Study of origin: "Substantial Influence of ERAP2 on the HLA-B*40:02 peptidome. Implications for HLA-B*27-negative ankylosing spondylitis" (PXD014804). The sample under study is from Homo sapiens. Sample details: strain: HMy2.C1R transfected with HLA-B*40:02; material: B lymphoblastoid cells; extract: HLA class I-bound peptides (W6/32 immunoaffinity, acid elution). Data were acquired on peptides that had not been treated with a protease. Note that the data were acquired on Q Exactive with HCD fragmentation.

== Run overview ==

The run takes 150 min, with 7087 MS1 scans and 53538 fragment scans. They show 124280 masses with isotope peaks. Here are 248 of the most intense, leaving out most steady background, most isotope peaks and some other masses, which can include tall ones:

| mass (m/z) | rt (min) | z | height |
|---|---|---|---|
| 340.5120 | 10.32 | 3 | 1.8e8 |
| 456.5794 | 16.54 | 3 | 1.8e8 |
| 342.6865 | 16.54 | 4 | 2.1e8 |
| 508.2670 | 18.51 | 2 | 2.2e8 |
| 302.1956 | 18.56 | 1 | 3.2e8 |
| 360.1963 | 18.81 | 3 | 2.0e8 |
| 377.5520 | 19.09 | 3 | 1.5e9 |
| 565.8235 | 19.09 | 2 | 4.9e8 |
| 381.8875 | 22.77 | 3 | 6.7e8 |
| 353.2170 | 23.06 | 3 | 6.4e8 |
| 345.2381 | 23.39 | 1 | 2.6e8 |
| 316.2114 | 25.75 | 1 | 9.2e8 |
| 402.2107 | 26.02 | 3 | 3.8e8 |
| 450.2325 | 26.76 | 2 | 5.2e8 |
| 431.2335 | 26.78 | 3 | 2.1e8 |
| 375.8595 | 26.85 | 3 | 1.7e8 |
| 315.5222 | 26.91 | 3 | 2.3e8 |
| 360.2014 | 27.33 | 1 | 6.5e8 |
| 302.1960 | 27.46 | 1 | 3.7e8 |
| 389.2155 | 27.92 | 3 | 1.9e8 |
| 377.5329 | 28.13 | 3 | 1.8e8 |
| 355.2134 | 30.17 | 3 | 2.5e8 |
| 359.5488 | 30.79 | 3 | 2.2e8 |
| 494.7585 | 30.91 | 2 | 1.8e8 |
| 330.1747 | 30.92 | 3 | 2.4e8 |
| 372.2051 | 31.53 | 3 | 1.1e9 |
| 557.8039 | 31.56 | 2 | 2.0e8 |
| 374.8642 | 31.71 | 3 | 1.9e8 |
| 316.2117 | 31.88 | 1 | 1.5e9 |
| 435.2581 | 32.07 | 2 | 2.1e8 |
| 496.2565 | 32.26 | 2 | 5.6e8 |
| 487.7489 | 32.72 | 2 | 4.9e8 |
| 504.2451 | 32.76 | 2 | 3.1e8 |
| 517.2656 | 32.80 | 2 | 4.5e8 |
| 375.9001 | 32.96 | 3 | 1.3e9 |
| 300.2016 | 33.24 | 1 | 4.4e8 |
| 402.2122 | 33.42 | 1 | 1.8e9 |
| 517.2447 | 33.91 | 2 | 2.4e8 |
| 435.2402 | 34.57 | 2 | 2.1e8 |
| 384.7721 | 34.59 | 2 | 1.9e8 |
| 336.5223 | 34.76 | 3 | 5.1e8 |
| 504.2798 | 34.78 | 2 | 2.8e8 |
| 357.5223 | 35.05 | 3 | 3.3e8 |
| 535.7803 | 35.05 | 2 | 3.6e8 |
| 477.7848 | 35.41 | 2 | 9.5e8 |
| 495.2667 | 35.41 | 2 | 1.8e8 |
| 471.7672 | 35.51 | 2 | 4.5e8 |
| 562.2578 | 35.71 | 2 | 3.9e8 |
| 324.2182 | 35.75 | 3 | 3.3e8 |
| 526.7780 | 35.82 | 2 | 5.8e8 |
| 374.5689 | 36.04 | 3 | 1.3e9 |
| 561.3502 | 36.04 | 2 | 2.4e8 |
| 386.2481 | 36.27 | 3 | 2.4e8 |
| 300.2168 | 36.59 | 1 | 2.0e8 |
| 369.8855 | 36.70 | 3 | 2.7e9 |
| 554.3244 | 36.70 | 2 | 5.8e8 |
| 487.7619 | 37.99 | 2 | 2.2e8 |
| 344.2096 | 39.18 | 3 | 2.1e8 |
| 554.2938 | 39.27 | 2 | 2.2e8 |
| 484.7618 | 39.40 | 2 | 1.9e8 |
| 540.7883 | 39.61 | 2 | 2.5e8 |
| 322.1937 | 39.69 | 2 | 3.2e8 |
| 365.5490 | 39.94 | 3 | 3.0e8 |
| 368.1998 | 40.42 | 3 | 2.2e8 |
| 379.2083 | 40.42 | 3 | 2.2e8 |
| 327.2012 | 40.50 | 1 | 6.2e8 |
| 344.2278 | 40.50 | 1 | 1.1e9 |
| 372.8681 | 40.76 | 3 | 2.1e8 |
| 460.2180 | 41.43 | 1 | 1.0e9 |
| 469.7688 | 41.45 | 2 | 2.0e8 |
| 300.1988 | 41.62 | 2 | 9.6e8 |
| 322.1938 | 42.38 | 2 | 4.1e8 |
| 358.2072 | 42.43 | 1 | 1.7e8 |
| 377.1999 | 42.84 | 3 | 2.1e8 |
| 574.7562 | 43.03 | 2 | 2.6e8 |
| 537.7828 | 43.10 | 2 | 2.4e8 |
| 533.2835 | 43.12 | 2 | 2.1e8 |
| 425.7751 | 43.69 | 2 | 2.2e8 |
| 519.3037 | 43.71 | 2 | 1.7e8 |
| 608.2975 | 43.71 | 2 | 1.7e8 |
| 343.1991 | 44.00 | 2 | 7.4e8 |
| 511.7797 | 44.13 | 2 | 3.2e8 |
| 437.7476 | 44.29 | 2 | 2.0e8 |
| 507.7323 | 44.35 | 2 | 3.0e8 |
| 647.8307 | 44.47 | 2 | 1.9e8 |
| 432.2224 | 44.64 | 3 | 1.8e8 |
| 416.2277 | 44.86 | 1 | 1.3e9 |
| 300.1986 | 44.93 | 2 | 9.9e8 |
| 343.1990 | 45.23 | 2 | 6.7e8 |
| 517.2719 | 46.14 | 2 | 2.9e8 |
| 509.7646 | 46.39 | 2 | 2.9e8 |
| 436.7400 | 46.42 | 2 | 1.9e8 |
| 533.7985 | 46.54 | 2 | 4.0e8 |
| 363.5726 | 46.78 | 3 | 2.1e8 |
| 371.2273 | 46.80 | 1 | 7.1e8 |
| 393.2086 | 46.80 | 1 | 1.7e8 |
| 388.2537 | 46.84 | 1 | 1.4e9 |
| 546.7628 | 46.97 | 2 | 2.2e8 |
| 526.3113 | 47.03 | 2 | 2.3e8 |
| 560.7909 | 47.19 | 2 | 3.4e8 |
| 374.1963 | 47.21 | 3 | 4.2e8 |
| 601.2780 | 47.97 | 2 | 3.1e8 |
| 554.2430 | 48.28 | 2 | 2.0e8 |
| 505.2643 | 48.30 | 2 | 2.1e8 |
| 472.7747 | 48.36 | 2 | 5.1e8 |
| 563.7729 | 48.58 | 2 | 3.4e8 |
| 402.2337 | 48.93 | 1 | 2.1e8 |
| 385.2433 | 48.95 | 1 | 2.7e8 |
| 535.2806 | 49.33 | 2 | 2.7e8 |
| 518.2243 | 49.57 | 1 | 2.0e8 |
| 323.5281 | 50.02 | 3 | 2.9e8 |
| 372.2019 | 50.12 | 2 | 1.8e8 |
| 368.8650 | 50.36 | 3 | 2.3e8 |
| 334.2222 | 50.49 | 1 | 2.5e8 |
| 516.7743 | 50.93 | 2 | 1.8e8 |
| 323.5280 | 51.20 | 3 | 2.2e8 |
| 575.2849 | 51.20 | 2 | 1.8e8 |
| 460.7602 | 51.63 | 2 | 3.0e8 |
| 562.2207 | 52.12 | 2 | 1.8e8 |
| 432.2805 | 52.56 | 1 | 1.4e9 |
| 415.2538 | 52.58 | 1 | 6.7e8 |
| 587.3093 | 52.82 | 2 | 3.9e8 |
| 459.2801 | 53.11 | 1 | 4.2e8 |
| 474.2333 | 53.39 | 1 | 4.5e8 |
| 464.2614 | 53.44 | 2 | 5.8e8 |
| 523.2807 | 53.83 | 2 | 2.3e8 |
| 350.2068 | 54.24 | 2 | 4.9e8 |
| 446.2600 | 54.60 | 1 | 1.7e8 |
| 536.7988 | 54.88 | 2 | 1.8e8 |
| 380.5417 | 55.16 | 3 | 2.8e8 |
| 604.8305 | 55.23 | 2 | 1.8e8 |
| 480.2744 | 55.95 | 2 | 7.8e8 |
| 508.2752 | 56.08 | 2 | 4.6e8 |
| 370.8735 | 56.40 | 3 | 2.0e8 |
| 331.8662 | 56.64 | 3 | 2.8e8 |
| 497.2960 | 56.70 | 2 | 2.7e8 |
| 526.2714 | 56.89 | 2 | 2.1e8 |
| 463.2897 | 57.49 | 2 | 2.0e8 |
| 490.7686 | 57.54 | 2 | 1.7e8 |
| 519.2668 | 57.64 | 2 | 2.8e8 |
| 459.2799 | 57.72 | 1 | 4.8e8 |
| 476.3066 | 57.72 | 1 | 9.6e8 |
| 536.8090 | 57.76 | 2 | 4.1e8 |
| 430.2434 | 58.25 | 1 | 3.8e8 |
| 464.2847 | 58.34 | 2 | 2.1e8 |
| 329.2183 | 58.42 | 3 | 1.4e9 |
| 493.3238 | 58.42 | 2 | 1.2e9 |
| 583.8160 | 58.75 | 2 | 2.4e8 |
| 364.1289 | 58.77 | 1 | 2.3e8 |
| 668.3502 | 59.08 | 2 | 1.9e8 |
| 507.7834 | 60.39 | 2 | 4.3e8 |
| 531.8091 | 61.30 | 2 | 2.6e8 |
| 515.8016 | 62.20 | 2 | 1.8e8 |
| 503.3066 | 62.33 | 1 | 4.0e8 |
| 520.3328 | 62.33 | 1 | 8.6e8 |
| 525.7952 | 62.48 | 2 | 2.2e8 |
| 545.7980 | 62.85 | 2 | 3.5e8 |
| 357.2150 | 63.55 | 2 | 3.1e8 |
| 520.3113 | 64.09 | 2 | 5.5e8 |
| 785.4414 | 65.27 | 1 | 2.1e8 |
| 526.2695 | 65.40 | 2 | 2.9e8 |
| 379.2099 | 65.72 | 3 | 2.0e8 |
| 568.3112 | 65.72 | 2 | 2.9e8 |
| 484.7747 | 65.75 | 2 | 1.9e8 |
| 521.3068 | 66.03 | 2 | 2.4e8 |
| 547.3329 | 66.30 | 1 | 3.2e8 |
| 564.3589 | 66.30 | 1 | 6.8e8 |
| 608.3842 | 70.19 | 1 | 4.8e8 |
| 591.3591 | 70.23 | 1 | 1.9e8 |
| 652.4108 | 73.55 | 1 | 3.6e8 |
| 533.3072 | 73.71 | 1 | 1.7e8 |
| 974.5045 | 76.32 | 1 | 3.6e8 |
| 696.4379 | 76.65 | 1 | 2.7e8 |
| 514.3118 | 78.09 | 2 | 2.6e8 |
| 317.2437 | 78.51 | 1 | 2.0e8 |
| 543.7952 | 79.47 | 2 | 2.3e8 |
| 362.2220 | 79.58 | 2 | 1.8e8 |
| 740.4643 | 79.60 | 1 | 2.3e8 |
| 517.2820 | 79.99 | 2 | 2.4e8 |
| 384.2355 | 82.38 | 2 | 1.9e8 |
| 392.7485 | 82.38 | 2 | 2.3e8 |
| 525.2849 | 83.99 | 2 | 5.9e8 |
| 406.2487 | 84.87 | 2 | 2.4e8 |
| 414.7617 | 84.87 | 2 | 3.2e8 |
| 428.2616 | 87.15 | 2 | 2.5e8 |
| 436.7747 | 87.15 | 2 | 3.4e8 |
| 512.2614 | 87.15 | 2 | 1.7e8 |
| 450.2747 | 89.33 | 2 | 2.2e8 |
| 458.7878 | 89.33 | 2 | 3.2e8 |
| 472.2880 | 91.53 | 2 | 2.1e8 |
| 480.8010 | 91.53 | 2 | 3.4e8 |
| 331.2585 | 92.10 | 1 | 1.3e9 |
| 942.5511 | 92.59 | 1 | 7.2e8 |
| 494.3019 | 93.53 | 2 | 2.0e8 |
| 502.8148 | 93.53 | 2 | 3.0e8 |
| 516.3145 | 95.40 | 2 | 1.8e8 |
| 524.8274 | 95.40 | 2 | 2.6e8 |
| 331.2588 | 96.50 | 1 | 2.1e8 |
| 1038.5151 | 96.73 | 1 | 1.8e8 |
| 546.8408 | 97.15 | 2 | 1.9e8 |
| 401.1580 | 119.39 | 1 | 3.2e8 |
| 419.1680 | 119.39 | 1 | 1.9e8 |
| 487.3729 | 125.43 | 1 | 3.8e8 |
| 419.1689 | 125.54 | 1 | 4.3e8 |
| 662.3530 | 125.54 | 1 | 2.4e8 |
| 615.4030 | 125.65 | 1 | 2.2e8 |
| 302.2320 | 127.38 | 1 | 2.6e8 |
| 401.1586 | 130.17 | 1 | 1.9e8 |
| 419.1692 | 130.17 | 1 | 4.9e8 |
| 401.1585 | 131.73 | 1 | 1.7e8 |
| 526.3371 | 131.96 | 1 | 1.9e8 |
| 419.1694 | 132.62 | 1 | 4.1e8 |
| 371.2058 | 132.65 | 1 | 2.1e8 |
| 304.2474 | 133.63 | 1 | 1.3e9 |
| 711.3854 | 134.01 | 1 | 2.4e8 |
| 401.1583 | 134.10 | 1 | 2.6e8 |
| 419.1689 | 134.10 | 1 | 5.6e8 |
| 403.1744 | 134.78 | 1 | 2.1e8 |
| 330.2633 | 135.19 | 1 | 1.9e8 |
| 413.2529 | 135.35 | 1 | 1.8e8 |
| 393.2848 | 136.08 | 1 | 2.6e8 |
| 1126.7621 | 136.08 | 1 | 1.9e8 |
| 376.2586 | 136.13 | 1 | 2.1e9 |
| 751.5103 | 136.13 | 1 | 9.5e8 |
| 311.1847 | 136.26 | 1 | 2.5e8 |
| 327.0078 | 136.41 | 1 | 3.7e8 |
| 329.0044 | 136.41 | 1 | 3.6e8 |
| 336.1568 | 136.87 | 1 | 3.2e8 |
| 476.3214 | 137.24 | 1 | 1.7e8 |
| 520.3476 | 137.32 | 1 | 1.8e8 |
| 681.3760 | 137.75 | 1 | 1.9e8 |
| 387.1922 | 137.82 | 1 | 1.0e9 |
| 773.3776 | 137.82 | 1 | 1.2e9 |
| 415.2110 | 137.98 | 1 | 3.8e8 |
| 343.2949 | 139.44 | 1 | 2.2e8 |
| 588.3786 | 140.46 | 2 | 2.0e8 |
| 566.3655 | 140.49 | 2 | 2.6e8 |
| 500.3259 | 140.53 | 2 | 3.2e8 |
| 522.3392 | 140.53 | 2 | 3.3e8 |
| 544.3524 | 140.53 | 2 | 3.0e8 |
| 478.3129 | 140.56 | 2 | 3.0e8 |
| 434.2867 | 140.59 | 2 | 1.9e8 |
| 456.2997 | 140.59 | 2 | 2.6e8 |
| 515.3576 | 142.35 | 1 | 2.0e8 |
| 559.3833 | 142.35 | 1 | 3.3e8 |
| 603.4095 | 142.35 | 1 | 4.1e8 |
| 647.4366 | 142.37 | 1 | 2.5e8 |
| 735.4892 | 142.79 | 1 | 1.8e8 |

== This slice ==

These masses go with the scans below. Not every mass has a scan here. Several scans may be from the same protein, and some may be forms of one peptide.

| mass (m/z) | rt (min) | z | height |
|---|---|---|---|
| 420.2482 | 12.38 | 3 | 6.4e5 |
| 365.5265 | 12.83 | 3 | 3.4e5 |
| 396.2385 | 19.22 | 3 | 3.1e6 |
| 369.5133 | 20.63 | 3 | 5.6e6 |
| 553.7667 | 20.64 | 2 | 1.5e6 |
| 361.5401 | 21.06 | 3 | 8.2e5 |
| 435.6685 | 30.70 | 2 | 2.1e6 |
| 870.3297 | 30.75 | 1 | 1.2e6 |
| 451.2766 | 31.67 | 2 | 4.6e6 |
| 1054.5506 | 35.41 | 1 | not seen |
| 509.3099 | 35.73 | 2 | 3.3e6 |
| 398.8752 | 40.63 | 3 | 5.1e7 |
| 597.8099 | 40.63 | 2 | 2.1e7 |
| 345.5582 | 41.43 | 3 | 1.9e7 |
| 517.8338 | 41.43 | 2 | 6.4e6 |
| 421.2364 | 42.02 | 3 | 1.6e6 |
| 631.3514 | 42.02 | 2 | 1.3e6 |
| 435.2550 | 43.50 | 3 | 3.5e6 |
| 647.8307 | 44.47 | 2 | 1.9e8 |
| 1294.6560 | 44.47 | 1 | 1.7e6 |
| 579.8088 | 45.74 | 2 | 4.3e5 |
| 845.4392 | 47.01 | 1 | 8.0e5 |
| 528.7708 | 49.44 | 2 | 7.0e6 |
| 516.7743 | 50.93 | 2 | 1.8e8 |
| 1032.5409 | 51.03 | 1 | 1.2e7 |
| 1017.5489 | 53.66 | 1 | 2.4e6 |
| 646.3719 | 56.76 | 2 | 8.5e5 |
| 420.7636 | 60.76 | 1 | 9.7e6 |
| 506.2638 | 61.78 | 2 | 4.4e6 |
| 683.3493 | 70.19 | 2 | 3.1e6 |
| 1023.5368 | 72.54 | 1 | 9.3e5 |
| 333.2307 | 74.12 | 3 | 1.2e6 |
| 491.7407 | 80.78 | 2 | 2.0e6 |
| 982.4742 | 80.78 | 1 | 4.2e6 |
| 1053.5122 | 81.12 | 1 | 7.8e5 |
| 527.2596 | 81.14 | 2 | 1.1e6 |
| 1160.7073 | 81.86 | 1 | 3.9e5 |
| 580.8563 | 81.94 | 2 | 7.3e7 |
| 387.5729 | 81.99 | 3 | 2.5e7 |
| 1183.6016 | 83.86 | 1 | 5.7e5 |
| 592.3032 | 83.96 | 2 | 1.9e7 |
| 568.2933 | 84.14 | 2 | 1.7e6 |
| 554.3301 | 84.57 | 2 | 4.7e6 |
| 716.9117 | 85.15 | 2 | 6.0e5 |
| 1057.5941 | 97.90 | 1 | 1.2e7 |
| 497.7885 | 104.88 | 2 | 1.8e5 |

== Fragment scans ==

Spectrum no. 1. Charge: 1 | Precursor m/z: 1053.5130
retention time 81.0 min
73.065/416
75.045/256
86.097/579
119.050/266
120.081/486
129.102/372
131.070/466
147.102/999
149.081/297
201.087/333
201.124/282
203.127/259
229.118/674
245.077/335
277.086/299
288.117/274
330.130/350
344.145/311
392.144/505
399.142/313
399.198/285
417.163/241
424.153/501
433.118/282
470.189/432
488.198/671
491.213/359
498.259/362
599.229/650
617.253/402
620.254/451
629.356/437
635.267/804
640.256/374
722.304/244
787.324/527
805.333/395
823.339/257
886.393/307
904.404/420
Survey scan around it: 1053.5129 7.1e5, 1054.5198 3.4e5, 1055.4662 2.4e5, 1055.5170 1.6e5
Annotation: b(2) = 201.09, b(3) = 330.13, b(4) = 417.16, b(5) = 488.20, b(6) = 635.27, b(7) = 722.30, b(8) = 823.34, b(5)-H2O = 470.19, b(6)-H2O = 617.25, b(8)-H2O = 805.33, b(9)-H2O = 904.40, int. ESA = 288.12, imm. L/I = 86.10, imm. F = 120.08
Proposed sequence: AEESAFSTVL
Certainty: firm, 99%
Source protein: DmX-like protein 1 (DMXL1, Q9Y485)

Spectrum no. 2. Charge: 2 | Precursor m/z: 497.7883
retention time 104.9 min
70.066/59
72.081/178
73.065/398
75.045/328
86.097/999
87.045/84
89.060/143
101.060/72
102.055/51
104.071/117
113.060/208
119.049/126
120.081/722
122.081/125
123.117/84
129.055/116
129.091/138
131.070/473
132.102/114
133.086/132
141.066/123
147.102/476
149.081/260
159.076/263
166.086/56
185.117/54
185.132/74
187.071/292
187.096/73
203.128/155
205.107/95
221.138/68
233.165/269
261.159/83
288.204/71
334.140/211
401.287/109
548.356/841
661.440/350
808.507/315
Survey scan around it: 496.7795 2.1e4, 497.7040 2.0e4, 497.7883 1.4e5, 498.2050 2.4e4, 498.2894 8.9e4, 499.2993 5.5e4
Annotation: y(1) = 132.10, y(2) = 288.20, y(3) = 401.29, y(4) = 548.36, y(5) = 661.44, y(6) = 808.51, b(2) = 187.07, b(3) = 334.14, a(2) = 159.08, int. FI-CO = 233.17, int. FI = 261.16, imm. L/I = 86.10, imm. E = 102.06, imm. F = 120.08
Proposed sequence: GEFIFLRL
Certainty: firm, 98%
Source protein: 5'-3' exoribonuclease 2 (XRN2, Q9H0D6)

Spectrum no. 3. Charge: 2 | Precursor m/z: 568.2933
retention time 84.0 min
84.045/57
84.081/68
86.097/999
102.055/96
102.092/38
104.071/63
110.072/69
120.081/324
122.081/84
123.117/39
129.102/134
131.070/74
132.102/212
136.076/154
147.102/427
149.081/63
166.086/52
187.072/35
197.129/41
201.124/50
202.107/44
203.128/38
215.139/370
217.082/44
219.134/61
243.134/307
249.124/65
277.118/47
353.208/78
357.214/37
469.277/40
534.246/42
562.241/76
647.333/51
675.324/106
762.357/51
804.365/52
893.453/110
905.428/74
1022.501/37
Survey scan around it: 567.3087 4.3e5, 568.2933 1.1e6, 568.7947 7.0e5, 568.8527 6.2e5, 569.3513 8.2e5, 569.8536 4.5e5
Annotation: y(1) = 132.10, y(2) = 219.13, y(4) = 469.28, y(7) = 893.45, y(8) = 1022.50, b(2) = 243.13, b(6) = 804.37, y(2)-H2O = 201.12, a(2) = 215.14, int. YFNH = 562.24, imm. E-H2O = 84.05, imm. L/I = 86.10, imm. E = 102.06, imm. H = 110.07, imm. F = 120.08, imm. Y = 136.08
Proposed sequence: LEYFNHISI
Certainty: firm, 99%
Source protein: Microprocessor complex subunit DGCR8 (DGCR8, Q8WYQ5)

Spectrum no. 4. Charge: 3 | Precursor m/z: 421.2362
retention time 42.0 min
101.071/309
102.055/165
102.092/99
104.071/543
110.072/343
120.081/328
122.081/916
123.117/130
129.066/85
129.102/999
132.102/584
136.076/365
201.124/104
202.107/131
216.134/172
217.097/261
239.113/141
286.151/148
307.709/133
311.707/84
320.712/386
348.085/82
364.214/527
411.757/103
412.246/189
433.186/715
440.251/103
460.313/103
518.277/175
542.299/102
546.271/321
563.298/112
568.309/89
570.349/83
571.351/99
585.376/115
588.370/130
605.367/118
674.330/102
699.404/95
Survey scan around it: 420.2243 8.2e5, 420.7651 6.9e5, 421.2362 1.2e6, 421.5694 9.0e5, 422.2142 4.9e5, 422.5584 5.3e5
Annotation: y(1) = 132.10, y(4) = 460.31, y(5) = 588.37, b(2) = 286.15, b(3) = 433.19, b(3)(2+) = 217.10, b(4) = 546.27, b(5) = 674.33, y(6)-NH3 = 699.40, a(4) = 518.28, imm. Q = 101.07, imm. E = 102.06
Proposed sequence: REM[Oxidation]LQQSKIL
Certainty: firm, 99%
Source protein: Heat shock protein HSP 90-beta (HSP90AB1, P08238) (or a close relative)

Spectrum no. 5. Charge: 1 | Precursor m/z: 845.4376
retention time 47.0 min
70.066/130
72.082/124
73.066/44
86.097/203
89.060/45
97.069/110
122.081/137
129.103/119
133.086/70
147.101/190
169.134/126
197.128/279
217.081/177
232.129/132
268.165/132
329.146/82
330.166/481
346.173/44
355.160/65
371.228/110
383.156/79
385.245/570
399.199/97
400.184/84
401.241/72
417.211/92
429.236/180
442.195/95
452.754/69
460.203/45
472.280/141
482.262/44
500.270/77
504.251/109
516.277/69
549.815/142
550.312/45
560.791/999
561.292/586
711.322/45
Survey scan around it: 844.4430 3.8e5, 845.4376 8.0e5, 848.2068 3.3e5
Annotation: y(2) = 232.13, y(3) = 346.17, y(4) = 417.21, y(5) = 516.28, b(2) = 217.08, b(3) = 330.17, b(4) = 429.24, b(5) = 500.27, y(4)-H2O = 399.20, y(4)-NH3 = 400.18, b(5)-H2O = 482.26, b(7)-NH3 = 711.32, a(4) = 401.24, a(5) = 472.28, imm. V = 72.08, imm. L/I = 86.10
Proposed sequence: SELVANNV
Certainty: firm, 99%
Source protein: Lamina-associated polypeptide 2, isoform alpha (TMPO, P42166)

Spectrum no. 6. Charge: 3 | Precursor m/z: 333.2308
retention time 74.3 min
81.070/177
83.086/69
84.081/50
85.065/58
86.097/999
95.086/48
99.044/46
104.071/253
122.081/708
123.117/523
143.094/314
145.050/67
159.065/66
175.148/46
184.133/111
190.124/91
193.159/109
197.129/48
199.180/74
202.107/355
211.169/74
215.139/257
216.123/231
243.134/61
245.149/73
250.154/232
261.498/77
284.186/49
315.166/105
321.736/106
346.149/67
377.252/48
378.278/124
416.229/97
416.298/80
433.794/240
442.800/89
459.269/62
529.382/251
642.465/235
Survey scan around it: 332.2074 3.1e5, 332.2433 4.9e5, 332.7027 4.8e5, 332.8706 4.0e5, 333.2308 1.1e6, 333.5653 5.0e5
Annotation: y(3) = 416.30, y(4) = 529.38, y(5) = 642.47, y(5)(2+) = 321.74, y(6)(2+) = 378.28, y(7)(2+) = 442.80, b(2) = 243.13, b(7)(2+) = 433.79, a(2) = 215.14, imm. K-NH3 = 84.08, imm. L/I = 86.10
Proposed sequence: LELILKRL
Certainty: good, 95%
Source protein: Protein FAM13B (FAM13B, Q9NYF5)

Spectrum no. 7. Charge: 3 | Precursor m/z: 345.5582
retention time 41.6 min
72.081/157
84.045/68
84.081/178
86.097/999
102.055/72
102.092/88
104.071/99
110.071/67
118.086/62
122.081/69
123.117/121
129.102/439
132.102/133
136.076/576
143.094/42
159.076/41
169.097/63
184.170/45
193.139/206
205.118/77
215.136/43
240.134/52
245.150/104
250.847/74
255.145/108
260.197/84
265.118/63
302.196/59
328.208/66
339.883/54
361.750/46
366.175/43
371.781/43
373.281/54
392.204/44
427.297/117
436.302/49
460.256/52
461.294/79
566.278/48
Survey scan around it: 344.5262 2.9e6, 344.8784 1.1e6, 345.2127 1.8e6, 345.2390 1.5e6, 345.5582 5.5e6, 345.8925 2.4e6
Annotation: y(1) = 132.10, y(2) = 260.20, y(3) = 373.28, y(6)(2+) = 371.78, y(7)(2+) = 436.30, y(7)-H2O(2+) = 427.30, a(2) = 265.12, parent-NH3(3+) = 339.88, imm. E-H2O = 84.05, imm. K-NH3 = 84.08, imm. L/I = 86.10, imm. E = 102.06, imm. Y = 136.08
Proposed sequence: YEKKLLKL
Certainty: firm, 99%
Source protein: Lamina-associated polypeptide 2, isoform alpha (TMPO, P42166)

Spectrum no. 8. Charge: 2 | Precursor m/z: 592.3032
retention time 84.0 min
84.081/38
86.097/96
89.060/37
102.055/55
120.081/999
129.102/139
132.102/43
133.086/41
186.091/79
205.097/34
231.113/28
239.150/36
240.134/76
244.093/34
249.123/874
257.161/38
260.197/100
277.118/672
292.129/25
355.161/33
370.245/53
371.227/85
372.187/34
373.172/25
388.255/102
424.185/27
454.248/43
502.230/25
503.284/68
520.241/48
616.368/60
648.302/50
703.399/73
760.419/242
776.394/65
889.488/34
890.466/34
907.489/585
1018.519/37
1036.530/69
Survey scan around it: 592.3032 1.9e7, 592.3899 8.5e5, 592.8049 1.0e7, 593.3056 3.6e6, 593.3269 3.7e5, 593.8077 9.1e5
Annotation: y(1) = 132.10, y(2) = 260.20, y(3) = 388.26, y(4) = 503.28, y(5) = 616.37, y(6) = 703.40, y(7) = 760.42, y(8) = 907.49, y(8)(2+) = 454.25, y(9) = 1036.53, b(2) = 277.12, b(3) = 424.19, y(3)-H2O = 370.25, y(3)-NH3 = 371.23, y(8)-NH3 = 890.47, y(9)-H2O = 1018.52, a(2) = 249.12, int. FG = 205.10, int. DQ = 244.09, int. QK = 257.16, int. FGS = 292.13, int. DQK = 372.19, int. GSLD = 373.17, imm. K-NH3 = 84.08, imm. L/I = 86.10, imm. E = 102.06, imm. F = 120.08
Proposed sequence: FEFGSLDQKL
Certainty: firm, 99%
Source protein: Pumilio homolog 2 (PUM2, Q8TB72)

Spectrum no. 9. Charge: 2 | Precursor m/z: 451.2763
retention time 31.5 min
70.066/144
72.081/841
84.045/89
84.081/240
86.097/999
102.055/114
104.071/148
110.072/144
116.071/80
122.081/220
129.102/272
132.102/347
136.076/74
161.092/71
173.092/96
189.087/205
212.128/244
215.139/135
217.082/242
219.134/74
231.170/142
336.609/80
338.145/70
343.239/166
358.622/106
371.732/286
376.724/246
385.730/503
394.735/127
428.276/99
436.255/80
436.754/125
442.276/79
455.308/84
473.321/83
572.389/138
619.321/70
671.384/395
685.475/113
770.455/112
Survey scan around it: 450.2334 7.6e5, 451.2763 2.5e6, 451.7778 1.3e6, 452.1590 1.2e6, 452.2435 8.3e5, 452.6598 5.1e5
Annotation: y(1) = 132.10, y(2) = 231.17, y(5) = 572.39, y(6) = 685.48, y(6)(2+) = 343.24, b(2) = 217.08, b(6) = 671.38, b(7) = 770.46, b(7)(2+) = 385.73, b(7)-H2O(2+) = 376.72, a(2) = 189.09, parent-H2O(2+) = 442.28, int. IRGK = 455.31, imm. V = 72.08, imm. E-H2O = 84.05, imm. K-NH3 = 84.08, imm. L/I = 86.10, imm. E = 102.06
Proposed sequence: SEIRGKVL
Certainty: good, 95%
Source protein: Pumilio homolog 2 (PUM2, Q8TB72)

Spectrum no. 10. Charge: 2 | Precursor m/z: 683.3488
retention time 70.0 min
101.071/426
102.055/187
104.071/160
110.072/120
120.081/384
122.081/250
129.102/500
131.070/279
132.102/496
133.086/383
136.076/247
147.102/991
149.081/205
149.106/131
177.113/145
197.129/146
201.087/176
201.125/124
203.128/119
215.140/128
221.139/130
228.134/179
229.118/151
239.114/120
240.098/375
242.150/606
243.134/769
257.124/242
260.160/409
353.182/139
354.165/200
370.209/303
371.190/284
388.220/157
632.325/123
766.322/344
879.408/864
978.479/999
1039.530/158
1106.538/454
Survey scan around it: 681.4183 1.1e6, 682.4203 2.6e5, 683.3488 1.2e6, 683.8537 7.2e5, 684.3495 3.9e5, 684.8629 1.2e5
Annotation: y(1) = 132.10, y(2) = 260.16, y(3) = 388.22, b(6) = 766.32, b(7) = 879.41, b(8) = 978.48, b(9) = 1106.54, y(2)-H2O = 242.15, y(2)-NH3 = 243.13, y(3)-H2O = 370.21, y(3)-NH3 = 371.19, imm. Q = 101.07, imm. E = 102.06, imm. Y = 136.08
Proposed sequence: KEYSEELVQQL
Certainty: firm, 99%
Source protein: Fasciculation and elongation protein zeta-2 (FEZ2, Q9UHY8)

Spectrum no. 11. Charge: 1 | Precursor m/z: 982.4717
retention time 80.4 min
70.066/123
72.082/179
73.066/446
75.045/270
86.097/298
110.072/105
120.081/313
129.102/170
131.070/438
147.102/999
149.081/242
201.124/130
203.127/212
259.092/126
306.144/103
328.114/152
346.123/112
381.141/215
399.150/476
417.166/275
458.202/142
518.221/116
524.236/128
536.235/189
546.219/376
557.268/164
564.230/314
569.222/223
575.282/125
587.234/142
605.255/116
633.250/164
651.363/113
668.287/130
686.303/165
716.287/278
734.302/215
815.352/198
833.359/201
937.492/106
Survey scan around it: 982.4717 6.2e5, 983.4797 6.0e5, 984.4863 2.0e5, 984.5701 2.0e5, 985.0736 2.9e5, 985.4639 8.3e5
Relative to scan 1, the neutral mass is about 71.04 Da lighter. Shifted by that mass: that scan's b(3) to 259.09 (b(2) here), b(4) to 346.12 (b(3) here), b(5) to 417.17 (b(4) here), b(6) to 564.23 (b(5) here).
Annotation: b(2) = 259.09, b(3) = 346.12, b(4) = 417.17, b(5) = 564.23, b(4)-H2O = 399.15, b(5)-H2O = 546.22, b(6)-H2O = 633.25, b(7)-H2O = 734.30, b(8)-H2O = 833.36, a(5) = 536.24, int. SAF = 306.14, imm. V = 72.08, imm. L/I = 86.10, imm. F = 120.08
Proposed sequence: EESAFSTVL
Certainty: firm, 99%
Source protein: DmX-like protein 1 (DMXL1, Q9Y485)

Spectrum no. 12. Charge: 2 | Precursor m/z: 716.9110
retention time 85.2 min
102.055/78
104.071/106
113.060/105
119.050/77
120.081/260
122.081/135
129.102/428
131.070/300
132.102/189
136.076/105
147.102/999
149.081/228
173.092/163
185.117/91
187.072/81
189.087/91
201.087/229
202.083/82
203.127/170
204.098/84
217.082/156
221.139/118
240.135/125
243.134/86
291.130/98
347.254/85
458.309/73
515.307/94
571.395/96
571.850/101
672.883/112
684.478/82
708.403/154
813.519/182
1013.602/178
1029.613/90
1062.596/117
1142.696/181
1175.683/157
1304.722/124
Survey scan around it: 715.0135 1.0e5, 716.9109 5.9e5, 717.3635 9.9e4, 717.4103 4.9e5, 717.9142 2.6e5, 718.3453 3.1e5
Annotation: y(2) = 204.10, y(3) = 291.13, y(9) = 1062.60, y(10) = 1175.68, y(11) = 1304.72, b(8) = 1029.61, b(8)(2+) = 515.31, b(9) = 1142.70, b(9)(2+) = 571.85, y(2)-NH3 = 187.07, b(2)-H2O = 240.14, parent-NH3(2+) = 708.40, imm. E = 102.06, imm. F = 120.08
Proposed sequence: KEIFLRELISNA
Certainty: firm, 99%
Source protein: Heat shock protein HSP 90-beta (HSP90AB1, P08238) (or a close relative)

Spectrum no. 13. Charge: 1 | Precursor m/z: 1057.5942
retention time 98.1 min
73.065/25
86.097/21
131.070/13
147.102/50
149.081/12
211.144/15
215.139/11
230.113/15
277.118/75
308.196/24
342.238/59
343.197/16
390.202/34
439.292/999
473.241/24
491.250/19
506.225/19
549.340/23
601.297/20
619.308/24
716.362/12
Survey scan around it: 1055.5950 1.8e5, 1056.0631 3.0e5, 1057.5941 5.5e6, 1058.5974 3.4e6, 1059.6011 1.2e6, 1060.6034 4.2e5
Annotation: y(3) = 342.24, y(4) = 439.29, b(2) = 277.12, b(3) = 390.20, b(4) = 491.25, b(5) = 619.31, b(6) = 716.36, b(4)-H2O = 473.24, b(5)-H2O = 601.30, int. PL = 211.14, int. IT = 215.14, int. TQ = 230.11, int. PPL = 308.20, int. ITQ = 343.20, imm. L/I = 86.10
Proposed sequence: FEITQPPLL
Certainty: firm, 99%
Source protein: Mitotic spindle assembly checkpoint protein MAD2B (MAD2L2, Q9UI95)

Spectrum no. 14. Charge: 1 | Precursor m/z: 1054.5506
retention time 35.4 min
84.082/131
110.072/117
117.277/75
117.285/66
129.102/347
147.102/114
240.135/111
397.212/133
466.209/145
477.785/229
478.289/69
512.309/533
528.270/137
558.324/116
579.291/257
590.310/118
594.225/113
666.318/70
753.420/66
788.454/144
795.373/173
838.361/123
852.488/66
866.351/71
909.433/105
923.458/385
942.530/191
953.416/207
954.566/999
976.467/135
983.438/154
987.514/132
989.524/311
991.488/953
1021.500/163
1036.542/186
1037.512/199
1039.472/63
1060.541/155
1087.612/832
Annotation: y(7) = 788.45, b(4) = 466.21, b(5) = 579.29, b(6) = 666.32, b(7) = 795.37, b(8) = 923.46, parent-H2O = 1036.54, parent-NH3 = 1037.51, imm. K-NH3 = 84.08, imm. H = 110.07
Proposed sequence: HEAQLSEKI
Certainty: firm, 99%
Source protein: Nuclear pore complex protein Nup155 (NUP155, O75694)

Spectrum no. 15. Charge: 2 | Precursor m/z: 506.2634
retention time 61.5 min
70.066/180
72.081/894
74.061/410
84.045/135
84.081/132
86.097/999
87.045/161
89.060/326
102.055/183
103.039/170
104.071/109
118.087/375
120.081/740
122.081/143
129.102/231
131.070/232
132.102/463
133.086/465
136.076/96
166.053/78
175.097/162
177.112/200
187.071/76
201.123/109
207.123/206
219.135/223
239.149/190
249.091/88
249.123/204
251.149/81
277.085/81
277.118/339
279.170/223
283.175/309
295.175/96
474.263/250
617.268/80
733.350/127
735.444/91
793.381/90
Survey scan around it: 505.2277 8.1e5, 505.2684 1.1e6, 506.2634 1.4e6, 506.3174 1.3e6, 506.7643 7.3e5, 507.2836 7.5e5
Annotation: y(1) = 132.10, y(2) = 279.17, y(6) = 735.44, b(2) = 277.09, b(6) = 733.35, a(2) = 249.09, parent-CH4SO(2+) = 474.26, imm. V = 72.08, imm. T = 74.06, imm. E-H2O = 84.05, imm. K-NH3 = 84.08, imm. L/I = 86.10, imm. E = 102.06, imm. F = 120.08
Proposed sequence: M[Oxidation]ETKVQFL
Certainty: fair, 65%
Source protein: Chitinase-3-like protein 2 (CHI3L2, Q15782), if the peptide is right

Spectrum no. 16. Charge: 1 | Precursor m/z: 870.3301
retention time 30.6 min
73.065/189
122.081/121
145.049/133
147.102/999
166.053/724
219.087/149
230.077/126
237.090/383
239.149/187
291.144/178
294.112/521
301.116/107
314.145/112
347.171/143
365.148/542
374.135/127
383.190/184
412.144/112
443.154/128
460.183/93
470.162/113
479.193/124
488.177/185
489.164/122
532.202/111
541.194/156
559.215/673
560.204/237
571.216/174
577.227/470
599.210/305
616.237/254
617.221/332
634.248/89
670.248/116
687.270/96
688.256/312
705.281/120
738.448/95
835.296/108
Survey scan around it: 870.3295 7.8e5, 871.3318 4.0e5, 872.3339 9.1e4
Annotation: y(1) = 166.05, y(2) = 237.09, y(3) = 294.11, y(4) = 365.15, y(5) = 479.19, b(5) = 577.23, b(6) = 634.25, b(7) = 705.28, b(4)-H2O = 488.18, b(4)-NH3 = 489.16, b(5)-H2O = 559.22, b(5)-NH3 = 560.20, b(6)-H2O = 616.24, b(6)-NH3 = 617.22, b(7)-H2O = 687.27, b(7)-NH3 = 688.26, int. DN = 230.08, int. DNA = 301.12, int. NAGA = 314.15
Proposed sequence: EFDNAGAM[Oxidation]
Certainty: firm, 99%
Source protein: Serine/threonine-protein phosphatase PP1-alpha catalytic subunit (PPP1CA, P62136) (or a close relative)

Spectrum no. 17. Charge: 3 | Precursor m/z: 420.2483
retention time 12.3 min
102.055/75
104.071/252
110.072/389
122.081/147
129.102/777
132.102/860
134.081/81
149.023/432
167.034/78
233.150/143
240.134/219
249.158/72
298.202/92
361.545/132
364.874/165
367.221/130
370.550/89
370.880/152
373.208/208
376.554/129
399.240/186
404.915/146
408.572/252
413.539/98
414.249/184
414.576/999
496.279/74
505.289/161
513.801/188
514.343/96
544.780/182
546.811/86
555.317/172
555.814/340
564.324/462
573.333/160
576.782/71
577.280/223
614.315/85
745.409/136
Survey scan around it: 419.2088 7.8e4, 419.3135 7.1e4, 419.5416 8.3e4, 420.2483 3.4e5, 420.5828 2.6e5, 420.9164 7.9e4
Annotation: y(1) = 132.10, y(2) = 233.15, y(7) = 745.41, y(7)(2+) = 373.21, b(9)(2+) = 513.80, b(10)(2+) = 564.32, b(2)-H2O = 240.13, b(4)-NH3(2+) = 249.16, b(9)-NH3(2+) = 505.29, b(10)-H2O(2+) = 555.32, b(10)-NH3(2+) = 555.81, parent-H2O(3+) = 414.25, parent-NH3(3+) = 414.58, int. PSKEAT = 614.32, imm. E = 102.06
Proposed sequence: KEKKPSKEATL
Certainty: good, 90%
Source protein: Protein FAM13B (FAM13B, Q9NYF5)

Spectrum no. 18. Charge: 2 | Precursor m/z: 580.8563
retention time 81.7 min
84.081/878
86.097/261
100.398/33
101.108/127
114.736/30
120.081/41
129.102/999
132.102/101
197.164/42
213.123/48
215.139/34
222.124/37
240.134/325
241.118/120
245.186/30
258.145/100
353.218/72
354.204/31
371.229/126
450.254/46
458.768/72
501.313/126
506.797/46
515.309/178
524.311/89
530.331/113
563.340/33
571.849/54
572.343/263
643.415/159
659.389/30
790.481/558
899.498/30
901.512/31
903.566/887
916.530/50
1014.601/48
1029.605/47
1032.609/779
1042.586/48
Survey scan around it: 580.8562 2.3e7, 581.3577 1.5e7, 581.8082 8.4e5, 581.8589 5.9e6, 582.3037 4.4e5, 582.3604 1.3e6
Relative to scan 12, this peptide measures about 272.11 Da lighter. The peaks in common include that scan's b(8) and b(8)(2+). Moved by the same mass: that scan's y(9) to 790.48 (y(6) here), y(10) to 903.57 (y(7) here), y(11) to 1032.61 (y(8) here).
Annotation: y(1) = 132.10, y(2) = 245.19, y(4) = 530.33, y(5) = 643.42, y(6) = 790.48, y(7) = 903.57, y(8) = 1032.61, b(2) = 258.15, b(3) = 371.23, b(7) = 916.53, b(7)(2+) = 458.77, b(8) = 1029.61, b(8)(2+) = 515.31, y(8)-H2O = 1014.60, b(2)-H2O = 240.13, b(2)-NH3 = 241.12, b(3)-H2O = 353.22, b(3)-NH3 = 354.20, b(7)-NH3 = 899.50, b(7)-NH3(2+) = 450.25, b(8)-NH3(2+) = 506.80, a(1) = 101.11, parent-H2O(2+) = 571.85, parent-NH3(2+) = 572.34, imm. K-NH3 = 84.08, imm. L/I = 86.10, imm. F = 120.08
Proposed sequence: KEIFLRELI
Certainty: firm, 99%
Source protein: Heat shock protein HSP 90-beta (HSP90AB1, P08238) (or a close relative)

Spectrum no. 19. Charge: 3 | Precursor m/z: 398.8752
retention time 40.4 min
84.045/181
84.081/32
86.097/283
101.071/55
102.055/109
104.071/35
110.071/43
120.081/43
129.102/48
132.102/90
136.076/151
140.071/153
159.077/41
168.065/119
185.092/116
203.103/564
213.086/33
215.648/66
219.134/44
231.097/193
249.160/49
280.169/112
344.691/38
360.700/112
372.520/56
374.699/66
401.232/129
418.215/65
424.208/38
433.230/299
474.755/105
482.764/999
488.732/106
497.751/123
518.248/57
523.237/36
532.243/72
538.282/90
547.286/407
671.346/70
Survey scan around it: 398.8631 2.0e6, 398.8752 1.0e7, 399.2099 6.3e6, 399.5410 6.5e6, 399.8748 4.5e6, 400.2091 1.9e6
Annotation: y(3)(2+) = 215.65, y(4)(2+) = 280.17, y(5)(2+) = 344.69, y(6)(2+) = 401.23, y(7)(2+) = 482.76, y(8)(2+) = 547.29, b(2) = 231.10, y(5)-NH3 = 671.35, y(8)-H2O(2+) = 538.28, b(2)-H2O = 213.09, a(2) = 203.10, imm. E-H2O = 84.05, imm. L/I = 86.10, imm. E = 102.06, imm. Y = 136.08
Proposed sequence: TEYLEERRV
Certainty: firm, 99%
Source protein: Heat shock protein HSP 90-beta (HSP90AB1, P08238) (or a close relative)

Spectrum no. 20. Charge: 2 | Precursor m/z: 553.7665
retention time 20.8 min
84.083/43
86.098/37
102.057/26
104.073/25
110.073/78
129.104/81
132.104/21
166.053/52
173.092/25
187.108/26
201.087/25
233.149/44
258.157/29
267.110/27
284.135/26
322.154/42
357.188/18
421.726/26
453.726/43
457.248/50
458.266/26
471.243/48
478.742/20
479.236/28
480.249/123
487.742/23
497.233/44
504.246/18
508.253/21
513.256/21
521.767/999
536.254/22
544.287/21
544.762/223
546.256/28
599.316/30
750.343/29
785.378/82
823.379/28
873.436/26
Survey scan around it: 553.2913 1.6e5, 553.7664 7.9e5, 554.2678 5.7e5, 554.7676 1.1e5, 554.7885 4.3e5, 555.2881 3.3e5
Annotation: y(1) = 166.05, y(2) = 322.15, y(6) = 750.34, y(7)(2+) = 453.73, b(2) = 201.09, b(3) = 357.19, b(5) = 599.32, b(7) = 785.38, b(8)(2+) = 471.24, y(2)-CH4SO = 258.16, y(7)-CH4SO(2+) = 421.73, a(2) = 173.09, parent-CH4SO(2+) = 521.77, parent-H2O(2+) = 544.76
Proposed sequence: AERLEADRM[Oxidation]
Certainty: firm, 99%
Source protein: Ezrin (EZR, P15311)

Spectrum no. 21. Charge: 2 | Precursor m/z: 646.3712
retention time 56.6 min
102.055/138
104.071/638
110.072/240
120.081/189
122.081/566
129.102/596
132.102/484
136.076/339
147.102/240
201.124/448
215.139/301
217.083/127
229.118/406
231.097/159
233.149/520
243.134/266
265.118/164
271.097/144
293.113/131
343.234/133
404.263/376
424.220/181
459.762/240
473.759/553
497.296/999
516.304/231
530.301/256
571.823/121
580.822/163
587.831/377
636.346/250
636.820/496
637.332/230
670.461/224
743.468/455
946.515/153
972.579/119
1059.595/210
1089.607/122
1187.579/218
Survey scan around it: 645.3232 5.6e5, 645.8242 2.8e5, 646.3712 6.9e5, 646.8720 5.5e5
Annotation: y(1) = 132.10, y(2) = 233.15, b(5) = 636.35, b(7)(2+) = 424.22, b(8) = 946.52, b(8)(2+) = 473.76, b(9) = 1059.60, b(9)(2+) = 530.30, b(10)(2+) = 580.82, y(2)-H2O = 215.14, b(10)-H2O(2+) = 571.82, a(3) = 343.23, imm. E = 102.06, imm. H = 110.07
Proposed sequence: KEIQHPNVITL
Certainty: firm, 99%
Source protein: Death-associated protein kinase 1 (DAPK1, P53355)

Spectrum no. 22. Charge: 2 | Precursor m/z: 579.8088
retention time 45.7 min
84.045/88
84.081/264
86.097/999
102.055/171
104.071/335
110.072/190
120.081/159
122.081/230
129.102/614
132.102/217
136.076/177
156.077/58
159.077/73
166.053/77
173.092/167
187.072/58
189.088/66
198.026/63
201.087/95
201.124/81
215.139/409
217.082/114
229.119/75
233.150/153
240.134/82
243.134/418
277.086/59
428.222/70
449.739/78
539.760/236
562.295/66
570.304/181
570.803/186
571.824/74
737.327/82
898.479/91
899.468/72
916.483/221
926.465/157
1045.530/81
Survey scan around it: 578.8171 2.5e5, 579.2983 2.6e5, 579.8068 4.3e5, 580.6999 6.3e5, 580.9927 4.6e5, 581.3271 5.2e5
Annotation: y(1) = 132.10, y(2) = 233.15, y(8) = 916.48, y(9) = 1045.53, b(2) = 243.13, b(7)(2+) = 428.22, b(8) = 926.47, y(8)-H2O = 898.48, y(8)-H2O(2+) = 449.74, a(2) = 215.14, parent-H2O(2+) = 570.80, int. AT = 173.09, int. EV-CO = 201.12, int. EV = 229.12, imm. E-H2O = 84.05, imm. L/I = 86.10, imm. E = 102.06
Proposed sequence: IEVERNNATL
Certainty: firm, 99%
Source protein: Girdin (CCDC88A, Q3V6T2)

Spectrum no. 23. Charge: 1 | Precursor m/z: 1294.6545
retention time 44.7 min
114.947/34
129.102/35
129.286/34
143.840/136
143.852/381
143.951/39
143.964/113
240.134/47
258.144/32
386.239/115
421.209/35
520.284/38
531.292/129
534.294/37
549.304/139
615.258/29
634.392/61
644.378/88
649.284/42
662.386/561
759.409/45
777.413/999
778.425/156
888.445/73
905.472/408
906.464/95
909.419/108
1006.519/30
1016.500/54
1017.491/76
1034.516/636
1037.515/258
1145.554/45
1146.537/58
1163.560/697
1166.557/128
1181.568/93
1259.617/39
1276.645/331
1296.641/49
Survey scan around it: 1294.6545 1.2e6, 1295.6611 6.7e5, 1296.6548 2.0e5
Annotation: y(7) = 909.42, y(8) = 1037.52, y(9) = 1166.56, b(2) = 258.14, b(3) = 386.24, b(4) = 549.30, b(5) = 662.39, b(6) = 777.41, b(7) = 905.47, b(8) = 1034.52, b(9) = 1163.56, y(5)-H2O = 615.26, b(5)-H2O = 644.38, b(6)-H2O = 759.41, b(7)-NH3 = 888.45, b(8)-H2O = 1016.50, b(8)-NH3 = 1017.49, b(9)-H2O = 1145.55, b(9)-NH3 = 1146.54, a(5) = 634.39, a(8) = 1006.52, parent-H2O = 1276.65, int. EKY = 421.21, int. EKYI = 534.29
Proposed sequence: KEKYIDQEEL
Certainty: firm, 99%
Source protein: Heat shock protein HSP 90-beta (HSP90AB1, P08238) (or a close relative)

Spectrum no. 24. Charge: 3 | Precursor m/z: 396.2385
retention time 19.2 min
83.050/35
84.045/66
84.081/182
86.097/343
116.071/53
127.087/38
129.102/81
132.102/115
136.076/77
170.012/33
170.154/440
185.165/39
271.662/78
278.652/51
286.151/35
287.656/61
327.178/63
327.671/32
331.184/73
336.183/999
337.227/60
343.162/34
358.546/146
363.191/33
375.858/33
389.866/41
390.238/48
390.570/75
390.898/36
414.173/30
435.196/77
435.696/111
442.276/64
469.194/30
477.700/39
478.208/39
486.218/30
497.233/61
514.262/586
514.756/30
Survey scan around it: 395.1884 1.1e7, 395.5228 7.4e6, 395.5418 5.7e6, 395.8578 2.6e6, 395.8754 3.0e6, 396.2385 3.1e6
Annotation: y(1) = 132.10, y(5)(2+) = 337.23, b(2) = 286.15, b(4) = 514.26, y(7)-H2O(2+) = 442.28, b(4)-NH3 = 497.23, b(5)-NH3(2+) = 327.18, parent-H2O(3+) = 390.24, parent-NH3(3+) = 390.57, imm. E-H2O = 84.05, imm. K-NH3 = 84.08, imm. L/I = 86.10
Proposed sequence: RELDRRKTL
Certainty: tentative, 50%
Source protein: Tudor domain-containing protein 3 (TDRD3, Q9H7E2), if the peptide is right

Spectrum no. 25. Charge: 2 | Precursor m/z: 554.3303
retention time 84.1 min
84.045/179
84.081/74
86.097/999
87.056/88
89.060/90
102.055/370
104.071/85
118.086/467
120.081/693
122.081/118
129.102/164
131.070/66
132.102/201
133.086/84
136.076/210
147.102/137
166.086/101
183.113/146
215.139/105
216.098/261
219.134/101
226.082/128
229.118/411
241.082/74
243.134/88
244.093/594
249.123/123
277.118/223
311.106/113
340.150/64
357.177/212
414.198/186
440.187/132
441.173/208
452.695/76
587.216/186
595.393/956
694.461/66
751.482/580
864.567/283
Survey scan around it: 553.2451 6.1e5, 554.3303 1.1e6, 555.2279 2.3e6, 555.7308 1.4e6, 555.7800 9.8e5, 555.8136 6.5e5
Annotation: y(1) = 132.10, y(5) = 595.39, y(6) = 694.46, y(7) = 751.48, y(8) = 864.57, b(2) = 244.09, b(3) = 357.18, b(4) = 414.20, b(2)-H2O = 226.08, b(3)-NH3 = 340.15, a(1) = 87.06, a(2) = 216.10, int. EI-CO = 215.14, int. EI = 243.13, imm. E-H2O = 84.05, imm. L/I = 86.10, imm. E = 102.06
Proposed sequence: NEIGVPLPRL
Certainty: firm, 99%
Source protein: Nuclear pore complex protein Nup155 (NUP155, O75694)

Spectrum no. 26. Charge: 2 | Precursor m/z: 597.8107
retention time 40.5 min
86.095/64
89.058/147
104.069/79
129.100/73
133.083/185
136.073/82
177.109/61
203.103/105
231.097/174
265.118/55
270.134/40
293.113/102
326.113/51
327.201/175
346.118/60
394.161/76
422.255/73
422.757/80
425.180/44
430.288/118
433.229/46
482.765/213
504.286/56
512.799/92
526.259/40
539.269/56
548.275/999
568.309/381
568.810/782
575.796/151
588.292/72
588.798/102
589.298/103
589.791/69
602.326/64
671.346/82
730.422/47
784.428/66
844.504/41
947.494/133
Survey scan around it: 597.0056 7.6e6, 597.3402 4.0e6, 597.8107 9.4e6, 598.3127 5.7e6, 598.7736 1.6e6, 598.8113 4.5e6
Annotation: y(3) = 430.29, y(7)(2+) = 482.77, b(2) = 231.10, b(3) = 394.16, b(8)(2+) = 539.27, y(5)-NH3 = 671.35, y(6)-NH3 = 784.43, y(7)-NH3 = 947.49, a(2) = 203.10, parent-H2O(2+) = 588.80, parent-NH3(2+) = 589.30, imm. L/I = 86.10
Proposed sequence: TEYLEERRV
Certainty: firm, 99%
Source protein: Heat shock protein HSP 90-beta (HSP90AB1, P08238) (or a close relative)

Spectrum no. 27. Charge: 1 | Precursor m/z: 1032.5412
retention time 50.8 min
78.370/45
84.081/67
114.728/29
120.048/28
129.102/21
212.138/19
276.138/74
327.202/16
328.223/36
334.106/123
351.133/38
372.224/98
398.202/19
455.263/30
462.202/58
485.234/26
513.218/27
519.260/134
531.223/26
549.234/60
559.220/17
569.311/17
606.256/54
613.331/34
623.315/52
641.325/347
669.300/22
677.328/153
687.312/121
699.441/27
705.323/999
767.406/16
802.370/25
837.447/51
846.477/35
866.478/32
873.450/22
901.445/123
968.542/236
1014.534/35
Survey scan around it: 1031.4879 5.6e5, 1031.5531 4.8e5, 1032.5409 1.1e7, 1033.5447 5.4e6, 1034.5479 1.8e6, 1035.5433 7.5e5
Annotation: y(3) = 328.22, y(7) = 699.44, y(8) = 846.48, b(3) = 334.11, b(4) = 462.20, b(5) = 549.23, b(6) = 606.26, b(7) = 705.32, b(8) = 802.37, b(9) = 901.45, b(4)-CH4SO = 398.20, b(5)-CH4SO = 485.23, b(5)-H2O = 531.22, b(7)-CH4SO = 641.33, b(7)-H2O = 687.31, b(9)-CH4SO = 837.45, a(7) = 677.33, a(9) = 873.45, parent-CH4SO = 968.54, parent-H2O = 1014.53, int. M[Oxidation]K = 276.14, int. KSGV = 372.22, imm. K-NH3 = 84.08
Proposed sequence: GEM[Oxidation]KSGVPVL
Certainty: firm, 99%
Source protein: Programmed cell death protein 4 (PDCD4, Q53EL6)

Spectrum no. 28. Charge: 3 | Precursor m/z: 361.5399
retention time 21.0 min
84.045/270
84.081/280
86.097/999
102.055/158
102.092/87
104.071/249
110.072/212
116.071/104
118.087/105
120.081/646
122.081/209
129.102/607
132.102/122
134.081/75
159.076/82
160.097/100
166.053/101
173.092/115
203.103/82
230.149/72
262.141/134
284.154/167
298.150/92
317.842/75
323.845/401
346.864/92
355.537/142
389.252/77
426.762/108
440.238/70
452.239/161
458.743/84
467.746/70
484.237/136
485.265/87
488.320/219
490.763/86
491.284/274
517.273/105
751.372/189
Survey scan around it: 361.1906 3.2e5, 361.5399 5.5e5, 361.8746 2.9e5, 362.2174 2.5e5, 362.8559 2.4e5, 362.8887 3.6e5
Annotation: y(1) = 132.10, y(3) = 389.25, y(4) = 488.32, y(7)(2+) = 426.76, y(8)(2+) = 491.28, b(5)(2+) = 298.15, b(8)-NH3(2+) = 467.75, a(2) = 203.10, parent-H2O(3+) = 355.54, imm. E-H2O = 84.05, imm. L/I = 86.10, imm. E = 102.06, imm. H = 110.07
Proposed sequence: TERAHVRTL
Certainty: firm, 99%
Source protein: Rho guanine nucleotide exchange factor 12 (ARHGEF12, Q9NZN5)

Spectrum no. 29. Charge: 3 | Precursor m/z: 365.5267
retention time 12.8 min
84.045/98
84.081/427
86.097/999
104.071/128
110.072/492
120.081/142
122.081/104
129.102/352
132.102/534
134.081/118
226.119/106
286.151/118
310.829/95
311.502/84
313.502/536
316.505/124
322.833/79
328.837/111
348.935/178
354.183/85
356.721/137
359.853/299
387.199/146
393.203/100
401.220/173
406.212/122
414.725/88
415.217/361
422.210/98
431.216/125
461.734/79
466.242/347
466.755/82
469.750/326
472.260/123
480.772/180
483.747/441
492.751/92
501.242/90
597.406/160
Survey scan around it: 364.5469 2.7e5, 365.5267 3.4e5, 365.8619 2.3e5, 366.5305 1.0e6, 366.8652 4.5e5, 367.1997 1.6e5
Annotation: y(4) = 466.24, b(2) = 286.15, b(3) = 387.20, b(4) = 501.24, parent-NH3(3+) = 359.85, imm. E-H2O = 84.05, imm. K-NH3 = 84.08, imm. F = 120.08
Proposed sequence: RETNKSRGF
Certainty: good, 90%
Source protein: RNA-binding motif protein, X chromosome (RBMX, P38159) (or a close relative)

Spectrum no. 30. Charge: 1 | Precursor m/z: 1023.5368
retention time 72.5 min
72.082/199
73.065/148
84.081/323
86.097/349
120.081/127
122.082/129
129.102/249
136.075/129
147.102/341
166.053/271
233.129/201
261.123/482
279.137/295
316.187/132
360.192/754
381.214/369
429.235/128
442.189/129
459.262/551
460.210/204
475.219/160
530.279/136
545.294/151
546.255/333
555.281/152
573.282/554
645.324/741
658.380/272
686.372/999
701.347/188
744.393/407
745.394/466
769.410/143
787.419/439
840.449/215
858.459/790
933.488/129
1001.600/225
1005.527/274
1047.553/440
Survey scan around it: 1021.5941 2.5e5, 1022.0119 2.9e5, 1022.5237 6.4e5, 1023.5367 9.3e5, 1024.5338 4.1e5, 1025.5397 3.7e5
Annotation: b(4) = 460.21, b(5) = 573.28, b(6) = 686.37, b(7) = 787.42, b(8) = 858.46, b(4)-H2O = 442.19, b(5)-H2O = 555.28, b(7)-H2O = 769.41, b(8)-H2O = 840.45, a(5) = 545.29, a(6) = 658.38, parent-H2O = 1005.53, int. SDII = 429.24, imm. K-NH3 = 84.08, imm. L/I = 86.10, imm. F = 120.08
Proposed sequence: KESDIITAF
Certainty: firm, 99%
Source protein: DmX-like protein 1 (DMXL1, Q9Y485)

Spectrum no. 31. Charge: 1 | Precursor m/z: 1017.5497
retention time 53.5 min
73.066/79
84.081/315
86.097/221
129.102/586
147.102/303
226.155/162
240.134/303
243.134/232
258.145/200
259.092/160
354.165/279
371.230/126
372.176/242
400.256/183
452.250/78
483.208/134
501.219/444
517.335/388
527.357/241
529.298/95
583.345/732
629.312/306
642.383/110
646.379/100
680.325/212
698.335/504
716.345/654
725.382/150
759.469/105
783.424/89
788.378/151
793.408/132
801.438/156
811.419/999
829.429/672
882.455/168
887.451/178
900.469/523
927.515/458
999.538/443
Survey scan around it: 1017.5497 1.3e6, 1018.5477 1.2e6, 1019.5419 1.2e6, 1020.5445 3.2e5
Annotation: y(5) = 517.34, y(6) = 646.38, y(7) = 759.47, b(2) = 259.09, b(3) = 372.18, b(4) = 501.22, b(5) = 629.31, b(6) = 716.35, b(7) = 829.43, b(8) = 900.47, y(4)-H2O = 371.23, b(4)-H2O = 483.21, b(6)-H2O = 698.34, b(7)-H2O = 811.42, b(8)-H2O = 882.46, a(7) = 801.44, parent-H2O = 999.54, int. EK-H2O = 240.13, int. EL = 243.13, int. EK = 258.15, int. KSIA = 400.26, imm. K-NH3 = 84.08, imm. L/I = 86.10
Proposed sequence: EELEKSIAV
Certainty: firm, 99%
Source protein: Serine/threonine-protein kinase 26 (STK26, Q9P289)

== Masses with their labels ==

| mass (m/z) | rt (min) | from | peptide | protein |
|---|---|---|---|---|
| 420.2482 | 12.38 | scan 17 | KEKKPSKEATL | FAM13B |
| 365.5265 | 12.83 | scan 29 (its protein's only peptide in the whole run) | RETNKSRGF | RBMX (or a close relative) (rests on one peptide) |
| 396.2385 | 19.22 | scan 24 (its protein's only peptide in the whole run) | RELDRRKTL (uncertain) | TDRD3, if the peptide is right (rests on one peptide) |
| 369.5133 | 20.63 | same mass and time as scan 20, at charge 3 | AERLEADRM[Oxidation] | EZR |
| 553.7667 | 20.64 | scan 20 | AERLEADRM[Oxidation] | EZR |
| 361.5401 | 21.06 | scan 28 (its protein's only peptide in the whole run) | TERAHVRTL | ARHGEF12 (rests on one peptide) |
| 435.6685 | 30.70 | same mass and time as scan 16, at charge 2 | EFDNAGAM[Oxidation] | PPP1CA (or a close relative) |
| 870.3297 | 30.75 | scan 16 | EFDNAGAM[Oxidation] | PPP1CA (or a close relative) |
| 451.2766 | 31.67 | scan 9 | SEIRGKVL | PUM2 |
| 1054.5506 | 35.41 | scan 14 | HEAQLSEKI | NUP155 |
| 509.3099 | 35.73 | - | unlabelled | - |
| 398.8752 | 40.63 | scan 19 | TEYLEERRV | HSP90AB1 (or a close relative) |
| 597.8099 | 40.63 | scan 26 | TEYLEERRV | HSP90AB1 (or a close relative) |
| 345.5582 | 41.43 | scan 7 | YEKKLLKL | TMPO |
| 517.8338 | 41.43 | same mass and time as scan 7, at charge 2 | YEKKLLKL | TMPO |
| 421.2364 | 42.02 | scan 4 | REM[Oxidation]LQQSKIL | HSP90AB1 (or a close relative) |
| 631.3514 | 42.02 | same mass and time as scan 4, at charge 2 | REM[Oxidation]LQQSKIL | HSP90AB1 (or a close relative) |
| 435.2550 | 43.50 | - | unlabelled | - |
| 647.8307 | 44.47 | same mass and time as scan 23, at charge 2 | KEKYIDQEEL | HSP90AB1 (or a close relative) |
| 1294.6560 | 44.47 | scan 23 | KEKYIDQEEL | HSP90AB1 (or a close relative) |
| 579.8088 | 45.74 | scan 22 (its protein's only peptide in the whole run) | IEVERNNATL | CCDC88A (rests on one peptide) |
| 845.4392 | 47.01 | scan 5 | SELVANNV | TMPO |
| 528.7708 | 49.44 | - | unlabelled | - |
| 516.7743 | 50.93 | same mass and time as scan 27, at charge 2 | GEM[Oxidation]KSGVPVL | PDCD4 |
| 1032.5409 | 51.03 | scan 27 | GEM[Oxidation]KSGVPVL | PDCD4 |
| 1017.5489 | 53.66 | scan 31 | EELEKSIAV | STK26 |
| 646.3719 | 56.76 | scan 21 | KEIQHPNVITL | DAPK1 |
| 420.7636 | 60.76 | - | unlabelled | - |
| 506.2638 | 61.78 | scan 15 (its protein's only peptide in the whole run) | M[Oxidation]ETKVQFL (uncertain) | CHI3L2, if the peptide is right (rests on one peptide) |
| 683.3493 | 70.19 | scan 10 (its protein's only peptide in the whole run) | KEYSEELVQQL | FEZ2 (rests on one peptide) |
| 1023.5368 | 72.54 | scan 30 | KESDIITAF | DMXL1 |
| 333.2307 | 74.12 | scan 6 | LELILKRL | FAM13B |
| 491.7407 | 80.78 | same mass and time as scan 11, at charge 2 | EESAFSTVL | DMXL1 |
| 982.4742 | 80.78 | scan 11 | EESAFSTVL | DMXL1 |
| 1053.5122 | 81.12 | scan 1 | AEESAFSTVL | DMXL1 |
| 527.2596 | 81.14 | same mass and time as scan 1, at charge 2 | AEESAFSTVL | DMXL1 |
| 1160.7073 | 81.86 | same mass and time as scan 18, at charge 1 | KEIFLRELI | HSP90AB1 (or a close relative) |
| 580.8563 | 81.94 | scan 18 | KEIFLRELI | HSP90AB1 (or a close relative) |
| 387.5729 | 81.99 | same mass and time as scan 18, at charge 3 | KEIFLRELI | HSP90AB1 (or a close relative) |
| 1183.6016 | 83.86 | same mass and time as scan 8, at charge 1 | FEFGSLDQKL | PUM2 |
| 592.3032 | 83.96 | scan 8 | FEFGSLDQKL | PUM2 |
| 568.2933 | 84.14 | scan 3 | LEYFNHISI | DGCR8 |
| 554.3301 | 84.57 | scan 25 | NEIGVPLPRL | NUP155 |
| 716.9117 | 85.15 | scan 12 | KEIFLRELISNA | HSP90AB1 (or a close relative) |
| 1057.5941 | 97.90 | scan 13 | FEITQPPLL | MAD2L2 |
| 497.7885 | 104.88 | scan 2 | GEFIFLRL | XRN2 |

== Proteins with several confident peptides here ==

- Scans 1, 11 and 30: 3 peptides of DmX-like protein 1 (DMXL1, Q9Y485). These scans cover residues 616-625 and 2638-2646 of its 3027 residues.
- Scans 4, 12, 18, 19, 23 and 26: 5 peptides of Heat shock protein HSP 90-beta (HSP90AB1, P08238). These scans cover residues 36-47, 190-198, 273-282 and 392-401 of its 724 residues. Each could also come from a close relative.
- Scans 5 and 7: 2 peptides of Lamina-associated polypeptide 2, isoform alpha (TMPO, P42166). These scans cover residues 18-25 and 142-149 of its 694 residues.
- Scans 6 and 17: 2 peptides of Protein FAM13B (FAM13B, Q9NYF5). These scans cover residues 667-684 of its 915 residues.
- Scans 8 and 9: 2 peptides of Pumilio homolog 2 (PUM2, Q8TB72). These scans cover residues 784-793 and 943-950 of its 1066 residues.
- Scans 14 and 25: 2 peptides of Nuclear pore complex protein Nup155 (NUP155, O75694). These scans cover residues 768-776 and 1290-1299 of its 1391 residues.